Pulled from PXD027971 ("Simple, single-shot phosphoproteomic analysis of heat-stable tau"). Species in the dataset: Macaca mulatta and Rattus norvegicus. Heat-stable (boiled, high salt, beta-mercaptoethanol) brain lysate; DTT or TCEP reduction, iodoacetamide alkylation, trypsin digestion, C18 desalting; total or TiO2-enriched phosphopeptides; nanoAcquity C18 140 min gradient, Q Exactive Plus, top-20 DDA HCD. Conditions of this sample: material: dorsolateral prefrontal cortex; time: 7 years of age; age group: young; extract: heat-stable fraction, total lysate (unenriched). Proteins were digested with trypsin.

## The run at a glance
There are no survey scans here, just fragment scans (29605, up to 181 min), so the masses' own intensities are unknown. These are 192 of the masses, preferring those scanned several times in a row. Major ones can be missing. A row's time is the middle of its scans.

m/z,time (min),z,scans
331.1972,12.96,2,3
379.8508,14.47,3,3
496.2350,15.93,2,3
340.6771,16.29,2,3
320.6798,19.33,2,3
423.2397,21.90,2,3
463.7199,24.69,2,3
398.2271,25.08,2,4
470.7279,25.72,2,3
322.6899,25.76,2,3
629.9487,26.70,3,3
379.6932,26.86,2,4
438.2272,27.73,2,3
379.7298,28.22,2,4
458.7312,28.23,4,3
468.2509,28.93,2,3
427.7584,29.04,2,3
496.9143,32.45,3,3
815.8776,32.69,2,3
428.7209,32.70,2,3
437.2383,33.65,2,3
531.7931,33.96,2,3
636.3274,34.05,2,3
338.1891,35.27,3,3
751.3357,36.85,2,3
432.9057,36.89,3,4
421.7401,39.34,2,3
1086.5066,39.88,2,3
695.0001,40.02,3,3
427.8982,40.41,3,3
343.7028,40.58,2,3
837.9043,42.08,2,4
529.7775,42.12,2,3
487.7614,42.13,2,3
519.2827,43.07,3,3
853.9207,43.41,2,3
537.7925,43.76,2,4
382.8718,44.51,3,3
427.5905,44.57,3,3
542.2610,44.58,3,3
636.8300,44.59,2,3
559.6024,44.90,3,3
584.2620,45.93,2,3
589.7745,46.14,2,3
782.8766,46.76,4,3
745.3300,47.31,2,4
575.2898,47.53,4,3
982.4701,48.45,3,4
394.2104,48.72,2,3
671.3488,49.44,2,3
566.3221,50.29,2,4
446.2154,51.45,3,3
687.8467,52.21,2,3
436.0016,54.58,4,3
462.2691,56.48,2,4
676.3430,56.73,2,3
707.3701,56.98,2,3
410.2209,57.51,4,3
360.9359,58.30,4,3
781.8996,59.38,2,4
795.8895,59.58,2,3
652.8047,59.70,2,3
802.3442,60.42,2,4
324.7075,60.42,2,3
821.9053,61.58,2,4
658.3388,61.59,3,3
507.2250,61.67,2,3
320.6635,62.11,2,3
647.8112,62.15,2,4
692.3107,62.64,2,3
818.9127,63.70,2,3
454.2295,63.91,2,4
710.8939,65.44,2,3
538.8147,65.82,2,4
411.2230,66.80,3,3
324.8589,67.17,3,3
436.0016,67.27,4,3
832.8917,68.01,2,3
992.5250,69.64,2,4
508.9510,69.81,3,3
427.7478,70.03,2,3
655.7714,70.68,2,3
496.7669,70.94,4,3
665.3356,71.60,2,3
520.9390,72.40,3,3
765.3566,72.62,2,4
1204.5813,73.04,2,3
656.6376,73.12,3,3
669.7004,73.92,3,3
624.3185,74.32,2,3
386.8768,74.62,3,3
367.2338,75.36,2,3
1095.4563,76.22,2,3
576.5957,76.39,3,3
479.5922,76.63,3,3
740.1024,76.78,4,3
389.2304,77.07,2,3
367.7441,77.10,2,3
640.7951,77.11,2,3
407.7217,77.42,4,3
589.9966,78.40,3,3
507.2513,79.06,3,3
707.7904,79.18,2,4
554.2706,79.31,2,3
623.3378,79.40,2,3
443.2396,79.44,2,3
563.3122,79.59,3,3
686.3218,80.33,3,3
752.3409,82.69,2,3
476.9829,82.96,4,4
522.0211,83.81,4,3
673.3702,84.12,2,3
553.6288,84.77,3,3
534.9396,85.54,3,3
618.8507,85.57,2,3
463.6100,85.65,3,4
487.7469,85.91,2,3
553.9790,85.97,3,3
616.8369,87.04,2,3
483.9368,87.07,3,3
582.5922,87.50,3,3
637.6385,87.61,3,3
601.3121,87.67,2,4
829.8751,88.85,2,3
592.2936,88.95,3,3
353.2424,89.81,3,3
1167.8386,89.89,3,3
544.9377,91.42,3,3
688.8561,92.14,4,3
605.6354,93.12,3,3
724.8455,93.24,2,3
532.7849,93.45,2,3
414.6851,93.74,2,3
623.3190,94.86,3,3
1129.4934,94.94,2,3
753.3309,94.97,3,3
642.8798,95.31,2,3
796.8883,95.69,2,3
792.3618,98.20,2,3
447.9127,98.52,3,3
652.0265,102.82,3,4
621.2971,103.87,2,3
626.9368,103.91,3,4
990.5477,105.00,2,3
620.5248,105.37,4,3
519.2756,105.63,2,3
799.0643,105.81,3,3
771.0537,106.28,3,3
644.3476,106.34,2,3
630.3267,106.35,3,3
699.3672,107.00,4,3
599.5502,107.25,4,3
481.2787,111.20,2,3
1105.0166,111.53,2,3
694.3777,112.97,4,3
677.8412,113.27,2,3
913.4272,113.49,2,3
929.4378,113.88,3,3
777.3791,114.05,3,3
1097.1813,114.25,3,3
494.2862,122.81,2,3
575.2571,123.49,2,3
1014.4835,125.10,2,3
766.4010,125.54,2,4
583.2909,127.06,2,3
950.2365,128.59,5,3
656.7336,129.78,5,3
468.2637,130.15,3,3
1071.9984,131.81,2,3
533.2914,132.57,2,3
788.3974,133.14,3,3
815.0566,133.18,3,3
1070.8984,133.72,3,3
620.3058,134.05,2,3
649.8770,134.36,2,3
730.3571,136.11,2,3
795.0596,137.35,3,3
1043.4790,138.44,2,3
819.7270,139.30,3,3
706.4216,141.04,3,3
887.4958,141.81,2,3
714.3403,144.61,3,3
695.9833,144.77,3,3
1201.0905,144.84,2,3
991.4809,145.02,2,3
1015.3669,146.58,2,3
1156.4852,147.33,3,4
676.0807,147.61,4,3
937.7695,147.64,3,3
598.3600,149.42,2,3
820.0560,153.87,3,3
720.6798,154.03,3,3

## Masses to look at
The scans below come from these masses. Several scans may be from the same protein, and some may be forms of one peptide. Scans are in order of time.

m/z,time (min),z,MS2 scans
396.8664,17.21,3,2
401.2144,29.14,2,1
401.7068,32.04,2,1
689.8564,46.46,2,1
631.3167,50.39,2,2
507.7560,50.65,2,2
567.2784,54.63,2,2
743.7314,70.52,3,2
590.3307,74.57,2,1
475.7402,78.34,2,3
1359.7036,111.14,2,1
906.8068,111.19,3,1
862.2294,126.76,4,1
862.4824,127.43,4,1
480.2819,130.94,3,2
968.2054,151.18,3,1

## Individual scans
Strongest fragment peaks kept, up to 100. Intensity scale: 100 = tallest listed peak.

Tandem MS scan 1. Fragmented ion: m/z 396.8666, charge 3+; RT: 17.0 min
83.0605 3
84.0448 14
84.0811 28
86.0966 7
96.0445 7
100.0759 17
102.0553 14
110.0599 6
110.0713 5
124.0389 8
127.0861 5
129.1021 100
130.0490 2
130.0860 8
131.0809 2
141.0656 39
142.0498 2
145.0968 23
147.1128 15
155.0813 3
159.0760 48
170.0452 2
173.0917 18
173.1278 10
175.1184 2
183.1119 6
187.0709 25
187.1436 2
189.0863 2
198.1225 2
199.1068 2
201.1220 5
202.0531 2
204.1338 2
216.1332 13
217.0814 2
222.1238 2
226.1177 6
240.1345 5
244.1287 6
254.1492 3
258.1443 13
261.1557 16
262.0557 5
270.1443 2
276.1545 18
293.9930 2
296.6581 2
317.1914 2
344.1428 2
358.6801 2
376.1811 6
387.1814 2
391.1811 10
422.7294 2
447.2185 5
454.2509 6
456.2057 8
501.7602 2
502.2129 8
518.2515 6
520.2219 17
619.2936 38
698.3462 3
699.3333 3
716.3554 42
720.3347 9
Best hit: GEASKPTAADNK, probability 99%
Peaks accounted for:
- Imm-E-H2O, 84.0448
- Imm-K-NH3, 84.0811
- Imm-E, 102.0553
- y1-H2O, 129.1021
- y1-NH3, 130.0860
- y2^2+, 131.0809
- y1, 147.1128
- a2, 159.0760
- b2, 187.0709
- y2-NH3, 244.1287
- y2, 261.1557
- internal PTA, 270.1443
- y7^2+, 358.6801
- y3, 376.1811
- y8^2+, 422.7294
- y4, 447.2185
- b5-NH3, 456.2057
- y10^2+, 501.7602
- y5, 518.2515
- y6, 619.2936
- y7-H2O, 698.3462
- y7-NH3, 699.3333
- y7, 716.3554

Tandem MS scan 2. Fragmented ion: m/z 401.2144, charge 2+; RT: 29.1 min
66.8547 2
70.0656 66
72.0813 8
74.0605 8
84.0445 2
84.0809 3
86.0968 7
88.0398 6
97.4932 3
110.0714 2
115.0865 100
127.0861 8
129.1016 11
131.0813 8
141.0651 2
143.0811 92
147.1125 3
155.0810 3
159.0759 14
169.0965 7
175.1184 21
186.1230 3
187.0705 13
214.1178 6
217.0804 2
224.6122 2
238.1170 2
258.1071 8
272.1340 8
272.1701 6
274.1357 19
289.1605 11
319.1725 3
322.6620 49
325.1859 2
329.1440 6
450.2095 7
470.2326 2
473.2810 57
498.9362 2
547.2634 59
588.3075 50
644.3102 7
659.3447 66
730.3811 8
Best hit: AAADALNR, probability 99%
Peaks accounted for:
- Imm-L/I, 86.0968
- Imm-D, 88.0398
- a2, 115.0865
- b2, 143.0811
- internal AD-CO, 159.0759
- y1, 175.1184
- a3, 186.1230
- internal AD, 187.0705
- b3, 214.1178
- internal AAD, 258.1071
- y2-NH3, 272.1340
- y2, 289.1605
- b4, 329.1440
- y4, 473.2810
- y5, 588.3075
- y6, 659.3447
- y7, 730.3811

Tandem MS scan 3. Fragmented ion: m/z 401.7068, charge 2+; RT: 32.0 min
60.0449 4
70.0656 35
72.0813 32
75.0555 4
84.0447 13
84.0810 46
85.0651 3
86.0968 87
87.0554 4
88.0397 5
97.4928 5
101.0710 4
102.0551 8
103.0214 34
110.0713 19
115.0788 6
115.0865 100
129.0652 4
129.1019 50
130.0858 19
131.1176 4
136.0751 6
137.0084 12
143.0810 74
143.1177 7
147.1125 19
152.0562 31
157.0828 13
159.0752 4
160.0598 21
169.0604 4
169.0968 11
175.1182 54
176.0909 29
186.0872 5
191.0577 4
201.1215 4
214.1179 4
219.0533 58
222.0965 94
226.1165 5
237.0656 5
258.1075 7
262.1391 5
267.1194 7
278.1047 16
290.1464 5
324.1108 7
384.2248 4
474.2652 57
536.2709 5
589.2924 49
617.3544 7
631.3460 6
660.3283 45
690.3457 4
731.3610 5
Relative to scan 2, the neutral mass is about 0.98 Da heavier. The peaks in common include that scan's b2, b3 and y1. Shifted by that mass: that scan's y2 to 290.1464, y4 to 474.2652, y5 to 589.2924, y6 to 660.3283, y7 to 731.3610.
Best hit: AAADALN(deam)R, probability 99%
Peaks accounted for:
- Imm-L/I, 86.0968
- Imm-D, 88.0397
- a2, 115.0865
- b2, 143.0810
- y1, 175.1182
- b3, 214.1179
- internal AAD, 258.1075
- y2, 290.1464
- y4, 474.2652
- y5, 589.2924
- y6, 660.3283
- y7, 731.3610

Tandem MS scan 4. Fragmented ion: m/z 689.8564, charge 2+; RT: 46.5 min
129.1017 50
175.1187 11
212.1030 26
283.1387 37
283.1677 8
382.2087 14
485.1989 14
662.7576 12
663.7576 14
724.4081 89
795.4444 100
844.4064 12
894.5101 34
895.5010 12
Best hit: SDPNAVAPAPQGVR, probability 90%
Peaks accounted for:
- y1, 175.1187
- internal PN, 212.1030
- internal PNA, 283.1387
- internal PNAV, 382.2087
- b5, 485.1989
- y7, 724.4081
- y8, 795.4444
- y9, 894.5101

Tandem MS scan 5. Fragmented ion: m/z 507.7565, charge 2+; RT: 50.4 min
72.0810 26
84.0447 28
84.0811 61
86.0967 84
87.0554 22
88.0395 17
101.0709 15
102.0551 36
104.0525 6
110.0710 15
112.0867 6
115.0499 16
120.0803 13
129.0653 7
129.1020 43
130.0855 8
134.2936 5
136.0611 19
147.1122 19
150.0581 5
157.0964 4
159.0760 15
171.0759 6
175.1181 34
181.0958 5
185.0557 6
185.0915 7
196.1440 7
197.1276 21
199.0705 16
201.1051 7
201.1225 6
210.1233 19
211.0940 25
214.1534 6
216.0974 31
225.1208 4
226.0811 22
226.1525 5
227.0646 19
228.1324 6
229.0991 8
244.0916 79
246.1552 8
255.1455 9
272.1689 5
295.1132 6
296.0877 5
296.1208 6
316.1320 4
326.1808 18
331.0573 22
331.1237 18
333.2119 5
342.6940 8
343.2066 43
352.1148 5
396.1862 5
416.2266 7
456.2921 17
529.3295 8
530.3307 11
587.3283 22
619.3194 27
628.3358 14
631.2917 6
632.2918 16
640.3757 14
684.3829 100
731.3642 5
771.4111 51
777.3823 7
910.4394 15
Best hit: NESPMIPAR, probability 99%
Peaks accounted for:
- Imm-E-H2O, 84.0447
- Imm-L/I, 86.0967
- a1, 87.0554
- Imm-E, 102.0551
- Imm-M, 104.0525
- Imm-R-NH3, 112.0867
- internal SP-CO, 157.0964
- y1, 175.1181
- internal SP, 185.0915
- internal PM-CO, 201.1051
- a2, 216.0974
- b2-H2O, 226.0811
- b2-NH3, 227.0646
- internal PM, 229.0991
- b2, 244.0916
- y2, 246.1552
- internal SPM, 316.1320
- y3-NH3, 326.1808
- b3, 331.1237
- y6^2+, 342.6940
- y3, 343.2066
- y4, 456.2921
- y5, 587.3283
- y6, 684.3829
- y7, 771.4111

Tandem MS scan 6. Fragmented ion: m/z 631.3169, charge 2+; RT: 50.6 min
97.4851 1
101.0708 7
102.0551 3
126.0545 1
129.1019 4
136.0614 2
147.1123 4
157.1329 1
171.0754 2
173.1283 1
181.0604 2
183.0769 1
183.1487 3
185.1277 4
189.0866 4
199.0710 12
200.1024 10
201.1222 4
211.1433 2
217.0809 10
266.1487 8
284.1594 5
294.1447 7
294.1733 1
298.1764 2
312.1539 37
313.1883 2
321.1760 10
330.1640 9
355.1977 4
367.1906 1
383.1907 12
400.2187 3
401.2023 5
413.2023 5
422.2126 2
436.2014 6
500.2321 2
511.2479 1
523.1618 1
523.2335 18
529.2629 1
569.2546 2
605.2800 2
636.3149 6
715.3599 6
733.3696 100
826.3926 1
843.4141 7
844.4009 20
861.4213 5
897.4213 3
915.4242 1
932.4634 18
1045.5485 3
Best hit: ESLAQPISDSSK, probability 99%
Peaks accounted for:
- Imm-Q, 101.0708
- a1, 102.0551
- y1-H2O, 129.1019
- y1, 147.1123
- internal LA-CO, 157.1329
- internal SL-CO, 173.1283
- internal PI-CO, 183.1487
- internal LA, 185.1277
- a2, 189.0866
- b2-H2O, 199.0710
- internal AQ, 200.1024
- internal SL, 201.1222
- internal PI, 211.1433
- b2, 217.0809
- internal PIS, 298.1764
- b3-H2O, 312.1539
- internal LAQ, 313.1883
- y3, 321.1760
- b3, 330.1640
- y7^2+, 367.1906
- b4-H2O, 383.1907
- internal SLAQ, 400.2187
- b4, 401.2023
- internal PISD, 413.2023
- y8-H2O^2+, 422.2126
- y4, 436.2014
- internal PISDS, 500.2321
- b5-H2O, 511.2479
- y5, 523.2335
- b5, 529.2629
- y6, 636.3149
- y7-H2O, 715.3599
- y7, 733.3696
- y8-H2O, 843.4141
- y8-NH3, 844.4009
- y8, 861.4213
- y9, 932.4634
- y10, 1045.5485

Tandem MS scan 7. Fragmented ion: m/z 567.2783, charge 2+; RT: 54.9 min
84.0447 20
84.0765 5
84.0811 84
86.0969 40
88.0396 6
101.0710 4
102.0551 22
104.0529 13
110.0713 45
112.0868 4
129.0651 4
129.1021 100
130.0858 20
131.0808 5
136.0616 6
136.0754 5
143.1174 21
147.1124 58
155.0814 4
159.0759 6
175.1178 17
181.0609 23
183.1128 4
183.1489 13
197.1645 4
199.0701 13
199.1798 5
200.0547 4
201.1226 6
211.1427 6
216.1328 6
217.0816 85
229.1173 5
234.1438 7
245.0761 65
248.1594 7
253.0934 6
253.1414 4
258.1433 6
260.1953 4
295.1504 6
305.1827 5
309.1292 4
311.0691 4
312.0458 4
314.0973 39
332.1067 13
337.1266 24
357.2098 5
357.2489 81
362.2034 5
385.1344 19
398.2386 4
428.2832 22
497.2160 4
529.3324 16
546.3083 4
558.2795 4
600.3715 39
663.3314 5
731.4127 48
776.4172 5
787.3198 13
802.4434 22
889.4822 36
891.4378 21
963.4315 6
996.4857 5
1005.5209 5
Best hit: DESAMATAPIK, probability 99%
Peaks accounted for:
- Imm-E-H2O, 84.0447
- Imm-K-NH3, 84.0811
- Imm-L/I, 86.0969
- a1, 88.0396
- Imm-E, 102.0551
- Imm-M, 104.0529
- y1-H2O, 129.1021
- y1-NH3, 130.0858
- internal SA-CO, 131.0808
- y1, 147.1124
- internal SA, 159.0759
- internal PI-CO, 183.1489
- internal PI, 211.1427
- a2, 217.0816
- b2, 245.0761
- y2, 260.1953
- b3-H2O, 314.0973
- b3, 332.1067
- y7-H2O^2+, 357.2098
- y3, 357.2489
- b4-H2O, 385.1344
- y4, 428.2832
- y5, 529.3324
- parent-H2O^2+, 558.2795
- y6, 600.3715
- y7, 731.4127
- y8, 802.4434
- y9, 889.4822

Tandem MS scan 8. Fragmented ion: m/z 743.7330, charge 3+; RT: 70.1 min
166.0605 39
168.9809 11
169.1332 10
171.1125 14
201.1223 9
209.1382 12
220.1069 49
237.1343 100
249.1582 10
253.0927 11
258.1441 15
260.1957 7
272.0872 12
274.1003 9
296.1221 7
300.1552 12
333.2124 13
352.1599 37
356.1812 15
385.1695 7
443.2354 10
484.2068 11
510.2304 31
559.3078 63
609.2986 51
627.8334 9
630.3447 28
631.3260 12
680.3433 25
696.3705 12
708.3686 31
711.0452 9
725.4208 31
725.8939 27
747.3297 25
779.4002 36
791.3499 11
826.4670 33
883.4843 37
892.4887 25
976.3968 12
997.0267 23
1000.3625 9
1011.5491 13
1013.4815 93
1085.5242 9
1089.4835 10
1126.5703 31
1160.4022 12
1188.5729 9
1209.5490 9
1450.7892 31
Best hit: VHDSAVVAPVKN(deam)QGPVAPESVK, probability 90%; VHDSAVVAPVKNQ(deam)GPVAPESVK, probability 5%
The site of the modification is ambiguous.
Peaks accounted for, assuming the first:
- internal AV, 171.1125
- a2, 209.1382
- b2, 237.1343
- internal HD, 253.0927
- internal SAV, 258.1441
- internal DSA, 274.1003
- y3, 333.2124
- b3, 352.1599
- internal APES, 385.1695
- b5, 510.2304
- y5, 559.3078
- b6, 609.2986
- y12^2+, 627.8334
- y6, 630.3447
- b7, 708.3686
- y14^2+, 725.8939
- b8, 779.4002
- y8, 826.4670
- y9, 883.4843
- y20^2+, 997.0267
- y10, 1011.5491
- y11, 1126.5703
- y14, 1450.7892

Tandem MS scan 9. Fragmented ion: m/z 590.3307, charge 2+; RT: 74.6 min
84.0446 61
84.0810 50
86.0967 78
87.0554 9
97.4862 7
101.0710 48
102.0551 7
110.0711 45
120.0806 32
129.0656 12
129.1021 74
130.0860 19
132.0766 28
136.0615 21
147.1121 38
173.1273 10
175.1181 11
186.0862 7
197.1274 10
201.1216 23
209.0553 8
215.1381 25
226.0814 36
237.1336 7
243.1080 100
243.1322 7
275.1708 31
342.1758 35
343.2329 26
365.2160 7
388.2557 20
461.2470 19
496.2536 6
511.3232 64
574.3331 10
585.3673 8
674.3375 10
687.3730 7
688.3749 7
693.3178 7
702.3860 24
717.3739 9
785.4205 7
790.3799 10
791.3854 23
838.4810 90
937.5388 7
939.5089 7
Best hit: NQVPMVPAPVK, probability 99%
Peaks accounted for:
- Imm-Q-NH3, 84.0446
- Imm-K-NH3, 84.0810
- a1, 87.0554
- Imm-Q, 101.0710
- y1-H2O, 129.1021
- y1-NH3, 130.0860
- y1, 147.1121
- b2-NH3, 226.0814
- b2, 243.1080
- b3, 342.1758
- y3, 343.2329
- internal VPAP, 365.2160
- internal PMVPA, 496.2536
- y5, 511.3232
- y8, 838.4810

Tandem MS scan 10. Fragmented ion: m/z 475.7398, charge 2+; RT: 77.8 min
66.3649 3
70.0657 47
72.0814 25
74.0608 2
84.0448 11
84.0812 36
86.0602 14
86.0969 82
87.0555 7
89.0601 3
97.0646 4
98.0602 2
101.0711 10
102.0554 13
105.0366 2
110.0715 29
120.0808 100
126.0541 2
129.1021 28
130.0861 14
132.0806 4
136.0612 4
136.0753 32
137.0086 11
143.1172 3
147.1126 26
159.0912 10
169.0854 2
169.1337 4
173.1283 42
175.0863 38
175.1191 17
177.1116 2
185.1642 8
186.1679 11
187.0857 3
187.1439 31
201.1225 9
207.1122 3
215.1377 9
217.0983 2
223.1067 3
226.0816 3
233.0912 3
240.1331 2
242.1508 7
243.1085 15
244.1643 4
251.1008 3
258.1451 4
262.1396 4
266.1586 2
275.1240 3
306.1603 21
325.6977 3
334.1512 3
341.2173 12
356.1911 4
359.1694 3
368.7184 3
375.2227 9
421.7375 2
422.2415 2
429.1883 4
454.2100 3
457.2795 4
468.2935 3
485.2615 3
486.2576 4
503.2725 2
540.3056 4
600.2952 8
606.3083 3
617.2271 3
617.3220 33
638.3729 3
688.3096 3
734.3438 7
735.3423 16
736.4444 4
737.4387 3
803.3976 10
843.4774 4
Best hit: FWNQLDK, probability 99%
Peaks accounted for:
- Imm-Q-NH3, 84.0448
- Imm-K-NH3, 84.0812
- Imm-L/I, 86.0969
- Imm-N, 87.0555
- Imm-Q, 101.0711
- Imm-F, 120.0808
- y1-H2O, 129.1021
- y1-NH3, 130.0861
- y1, 147.1126
- Imm-W, 159.0912
- y2, 262.1396
- a2, 306.1603
- b2, 334.1512
- internal NQL, 356.1911
- y3, 375.2227
- internal WNQ, 429.1883
- y4-H2O, 485.2615
- y4-NH3, 486.2576
- y4, 503.2725
- y5-NH3, 600.2952
- y5, 617.3220
- y6, 803.3976

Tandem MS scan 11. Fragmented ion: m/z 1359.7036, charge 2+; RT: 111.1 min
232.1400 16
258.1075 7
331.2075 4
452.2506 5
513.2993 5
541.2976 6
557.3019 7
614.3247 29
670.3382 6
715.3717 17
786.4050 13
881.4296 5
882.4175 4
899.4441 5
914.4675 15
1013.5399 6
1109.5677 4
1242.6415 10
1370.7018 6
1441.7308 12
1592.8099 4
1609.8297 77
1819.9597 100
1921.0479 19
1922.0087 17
Best hit: AEGLGLEQTPLPAAQTQVQATGPEVGR, probability 99%
Peaks accounted for:
- y2, 232.1400
- b3, 258.1075
- y3, 331.2075
- a6, 513.2993
- b6, 541.2976
- y5, 557.3019
- y6, 614.3247
- b7, 670.3382
- y7, 715.3717
- y8, 786.4050
- b9-H2O, 881.4296
- b9-NH3, 882.4175
- b9, 899.4441
- y9, 914.4675
- y10, 1013.5399
- y12, 1242.6415
- y13, 1370.7018
- y14, 1441.7308
- y16-NH3, 1592.8099
- y16, 1609.8297
- y18, 1819.9597

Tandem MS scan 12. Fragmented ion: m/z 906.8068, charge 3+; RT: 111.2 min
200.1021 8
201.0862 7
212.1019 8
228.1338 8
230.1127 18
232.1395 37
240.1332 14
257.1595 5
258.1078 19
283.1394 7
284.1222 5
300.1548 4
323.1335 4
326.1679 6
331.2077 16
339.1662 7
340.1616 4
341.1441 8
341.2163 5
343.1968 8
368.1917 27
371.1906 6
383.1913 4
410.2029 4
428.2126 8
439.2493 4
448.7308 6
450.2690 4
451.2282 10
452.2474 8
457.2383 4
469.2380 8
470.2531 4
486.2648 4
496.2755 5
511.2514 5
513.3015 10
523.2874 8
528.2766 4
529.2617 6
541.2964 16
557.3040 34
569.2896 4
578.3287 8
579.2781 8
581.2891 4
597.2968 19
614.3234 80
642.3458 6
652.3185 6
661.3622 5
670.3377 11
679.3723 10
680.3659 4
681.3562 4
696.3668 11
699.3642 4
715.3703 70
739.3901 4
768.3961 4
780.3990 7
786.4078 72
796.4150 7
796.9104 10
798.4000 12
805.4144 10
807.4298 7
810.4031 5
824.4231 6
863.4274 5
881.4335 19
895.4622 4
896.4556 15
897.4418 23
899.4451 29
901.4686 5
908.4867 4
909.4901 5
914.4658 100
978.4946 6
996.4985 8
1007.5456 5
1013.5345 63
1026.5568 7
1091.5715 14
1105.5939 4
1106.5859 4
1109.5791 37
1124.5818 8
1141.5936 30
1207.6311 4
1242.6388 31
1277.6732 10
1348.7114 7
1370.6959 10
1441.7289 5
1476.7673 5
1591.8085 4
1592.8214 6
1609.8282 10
Same neutral mass as scan 11, at another charge and at about the same time. Recurring here: scan 11's y7, y8, y9, y10, y12, y13, y14 and y16.
Best hit: AEGLGLEQTPLPAAQTQVQATGPEVGR, probability 99%
Peaks accounted for:
- internal AQ, 200.1021
- b2, 201.0862
- internal QV, 228.1338
- a3, 230.1127
- y2, 232.1395
- internal PAA, 240.1332
- b3, 258.1078
- internal GPE, 284.1222
- internal EGL, 300.1548
- internal PEV, 326.1679
- y3, 331.2077
- internal GLGL, 341.2163
- a4, 343.1968
- internal PAAQ, 368.1917
- b4, 371.1906
- internal GPEV, 383.1913
- b5-H2O, 410.2029
- b5, 428.2126
- y9-H2O^2+, 448.7308
- internal PLPAA, 450.2690
- internal QTQV, 457.2383
- internal PAAQT, 469.2380
- a6, 513.3015
- b6-H2O, 523.2874
- b6, 541.2964
- y5, 557.3040
- internal PLPAAQ, 578.3287
- y6-NH3, 597.2968
- y6, 614.3234
- a7, 642.3458
- b7, 670.3377
- y7, 715.3703
- y8-H2O, 768.3961
- y8, 786.4078
- y16-H2O^2+, 796.4150
- y16-H2O^2+ iso1, 796.9104
- b8, 798.4000
- y16^2+, 805.4144
- b9-H2O, 881.4335
- y9-H2O, 896.4556
- y9-NH3, 897.4418
- b9, 899.4451
- y9, 914.4658
- b10-H2O, 978.4946
- b10, 996.4985
- y10, 1013.5345
- b11-H2O, 1091.5715
- b11, 1109.5791
- y11, 1141.5936
- y12, 1242.6388
- b13, 1277.6732
- b14, 1348.7114
- y13, 1370.6959
- y14, 1441.7289
- b15, 1476.7673
- y16-H2O, 1591.8085
- y16-H2O iso1, 1592.8214
- y16, 1609.8282

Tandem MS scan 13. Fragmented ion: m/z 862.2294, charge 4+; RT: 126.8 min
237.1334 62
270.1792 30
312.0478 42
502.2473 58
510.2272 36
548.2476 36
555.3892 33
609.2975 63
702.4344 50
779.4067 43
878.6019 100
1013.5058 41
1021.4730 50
Best hit: VHDSAVVAPVKN(deam)QGPVAPESVKNQDPILPVLVK, probability 25%; VHDSAVVAPVKNQGPVAPESVKN(deam)QDPILPVLVK, probability 20%; VHDSAVVAPVKNQ(deam)GPVAPESVKNQDPILPVLVK, probability 5%; VHDSAVVAPVKNQGPVAPESVKNQ(deam)DPILPVLVK, probability 5%
Peaks accounted for, assuming the first:
- b2, 237.1334
- internal AVV, 270.1792
- b5, 510.2272
- y5, 555.3892
- b6, 609.2975
- b8, 779.4067
- y8, 878.6019

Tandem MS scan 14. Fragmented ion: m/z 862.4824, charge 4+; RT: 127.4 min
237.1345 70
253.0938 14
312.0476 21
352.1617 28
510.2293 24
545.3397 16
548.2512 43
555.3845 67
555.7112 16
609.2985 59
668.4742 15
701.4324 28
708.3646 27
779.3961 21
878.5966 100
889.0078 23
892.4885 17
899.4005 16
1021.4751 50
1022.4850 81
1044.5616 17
Best hit: VHDSAVVAPVKNQGPVAPESVKN(deam)QDPILPVLVK isolated at M+1, probability 70%; VHDSAVVAPVKNQGPVAPESVKNQ(deam)DPILPVLVK isolated at M+1, probability 15%
Peaks accounted for, assuming the first:
- b2, 237.1345
- internal HD, 253.0938
- b3, 352.1617
- b5, 510.2293
- y5, 555.3845
- b6, 609.2985
- y6, 668.4742
- b7, 708.3646
- b8, 779.3961
- y8, 878.5966
- y16^2+, 889.0078

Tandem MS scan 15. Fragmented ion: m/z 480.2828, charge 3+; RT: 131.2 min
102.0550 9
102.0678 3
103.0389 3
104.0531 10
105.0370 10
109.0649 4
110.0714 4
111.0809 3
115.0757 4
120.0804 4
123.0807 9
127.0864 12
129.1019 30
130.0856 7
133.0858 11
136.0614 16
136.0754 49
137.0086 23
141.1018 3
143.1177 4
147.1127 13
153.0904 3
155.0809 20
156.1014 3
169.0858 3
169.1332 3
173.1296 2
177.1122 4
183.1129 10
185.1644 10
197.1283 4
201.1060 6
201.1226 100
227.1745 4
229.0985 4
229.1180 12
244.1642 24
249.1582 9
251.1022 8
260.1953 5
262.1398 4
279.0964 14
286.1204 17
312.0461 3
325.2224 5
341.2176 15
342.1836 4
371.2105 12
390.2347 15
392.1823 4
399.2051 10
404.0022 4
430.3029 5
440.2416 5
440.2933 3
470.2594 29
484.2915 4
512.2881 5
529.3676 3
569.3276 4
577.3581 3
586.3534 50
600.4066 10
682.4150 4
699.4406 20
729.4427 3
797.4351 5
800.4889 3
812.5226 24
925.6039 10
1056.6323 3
Best hit: DLGPMILLPVKDK, probability 99%
Peaks accounted for:
- Imm-M, 104.0531
- y1-H2O, 129.1019
- y1-NH3, 130.0856
- y1, 147.1127
- a2, 201.1226
- b2, 229.1180
- y2, 262.1398
- internal GPM, 286.1204
- internal PVK, 325.2224
- y6-H2O^2+, 341.2176
- internal PMI, 342.1836
- y3, 390.2347
- internal LGPM, 399.2051
- y5-NH3, 569.3276
- y10^2+, 577.3581
- y5, 586.3534
- y6-NH3, 682.4150
- y6, 699.4406
- y7, 812.5226
- y8, 925.6039
Further peaks fit a co-eluting peptide: IVQVVTAEAVAVLK [z=3] - y2 260.1953, y4 430.3029, y5 529.3676, y6 600.4066, y8 800.4889

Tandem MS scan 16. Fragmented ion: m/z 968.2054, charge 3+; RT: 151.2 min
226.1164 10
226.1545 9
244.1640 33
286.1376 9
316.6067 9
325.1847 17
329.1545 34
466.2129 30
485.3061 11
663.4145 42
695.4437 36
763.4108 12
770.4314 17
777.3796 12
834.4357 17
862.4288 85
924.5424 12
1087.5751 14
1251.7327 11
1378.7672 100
Best hit: RGDHPWIPKPVQIPAASQASAPILGAPK, probability 90%
Peaks accounted for:
- internal GAP, 226.1164
- y2-H2O, 226.1545
- y2, 244.1640
- internal PVQ, 325.1847
- b3, 329.1545
- b4, 466.2129
- y5, 485.3061
- internal PKPVQI, 663.4145
- y7, 695.4437
- a7, 834.4357
- b7, 862.4288
- y10, 924.5424
- b9, 1087.5751
- y15, 1378.7672

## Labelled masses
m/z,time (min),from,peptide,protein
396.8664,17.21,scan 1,GEASKPTAADNK,MAP6
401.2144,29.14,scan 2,AAADALNR,MAP6
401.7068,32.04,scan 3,AAADALN(deam)R,MAP6
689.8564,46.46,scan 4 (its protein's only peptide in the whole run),SDPNAVAPAPQGVR,PSRC1 (rests on one peptide)
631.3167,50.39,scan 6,ESLAQPISDSSK,MAP6
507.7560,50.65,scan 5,NESPMIPAR,MAP6
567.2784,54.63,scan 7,DESAMATAPIK,MAP6
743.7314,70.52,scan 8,VHDSAVVAPVKN(deam)QGPVAPESVK (site uncertain),MAP6
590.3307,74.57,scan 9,NQVPMVPAPVK,MAP6
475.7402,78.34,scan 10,FWNQLDK,MAP6
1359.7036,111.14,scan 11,AEGLGLEQTPLPAAQTQVQATGPEVGR,MAP6
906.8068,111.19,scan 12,AEGLGLEQTPLPAAQTQVQATGPEVGR,MAP6
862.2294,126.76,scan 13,VHDSAVVAPVKN(deam)QGPVAPESVKNQDPILPVLVK (only a guess),"MAP6, if the peptide is right"
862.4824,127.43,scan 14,VHDSAVVAPVKNQGPVAPESVKN(deam)QDPILPVLVK isolated at M+1 (uncertain),MAP6
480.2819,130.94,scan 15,DLGPMILLPVKDK,MAP6
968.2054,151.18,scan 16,RGDHPWIPKPVQIPAASQASAPILGAPK,MAP6

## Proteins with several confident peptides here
- Scans 1, 2, 3, 5, 6, 7, 8, 9, 10, 11, 12, 14, 15 and 16: 12 peptides of Microtubule associated protein 6 (MAP6, A0A5F8AFI8). These scans cover residues 15-21, 169-196, 252-278, 281-288, 343-354, 440-451, 496-508, 540-548, 573-583, 628-638 and 672-704 of its 792 residues. Scan 13 may belong here too.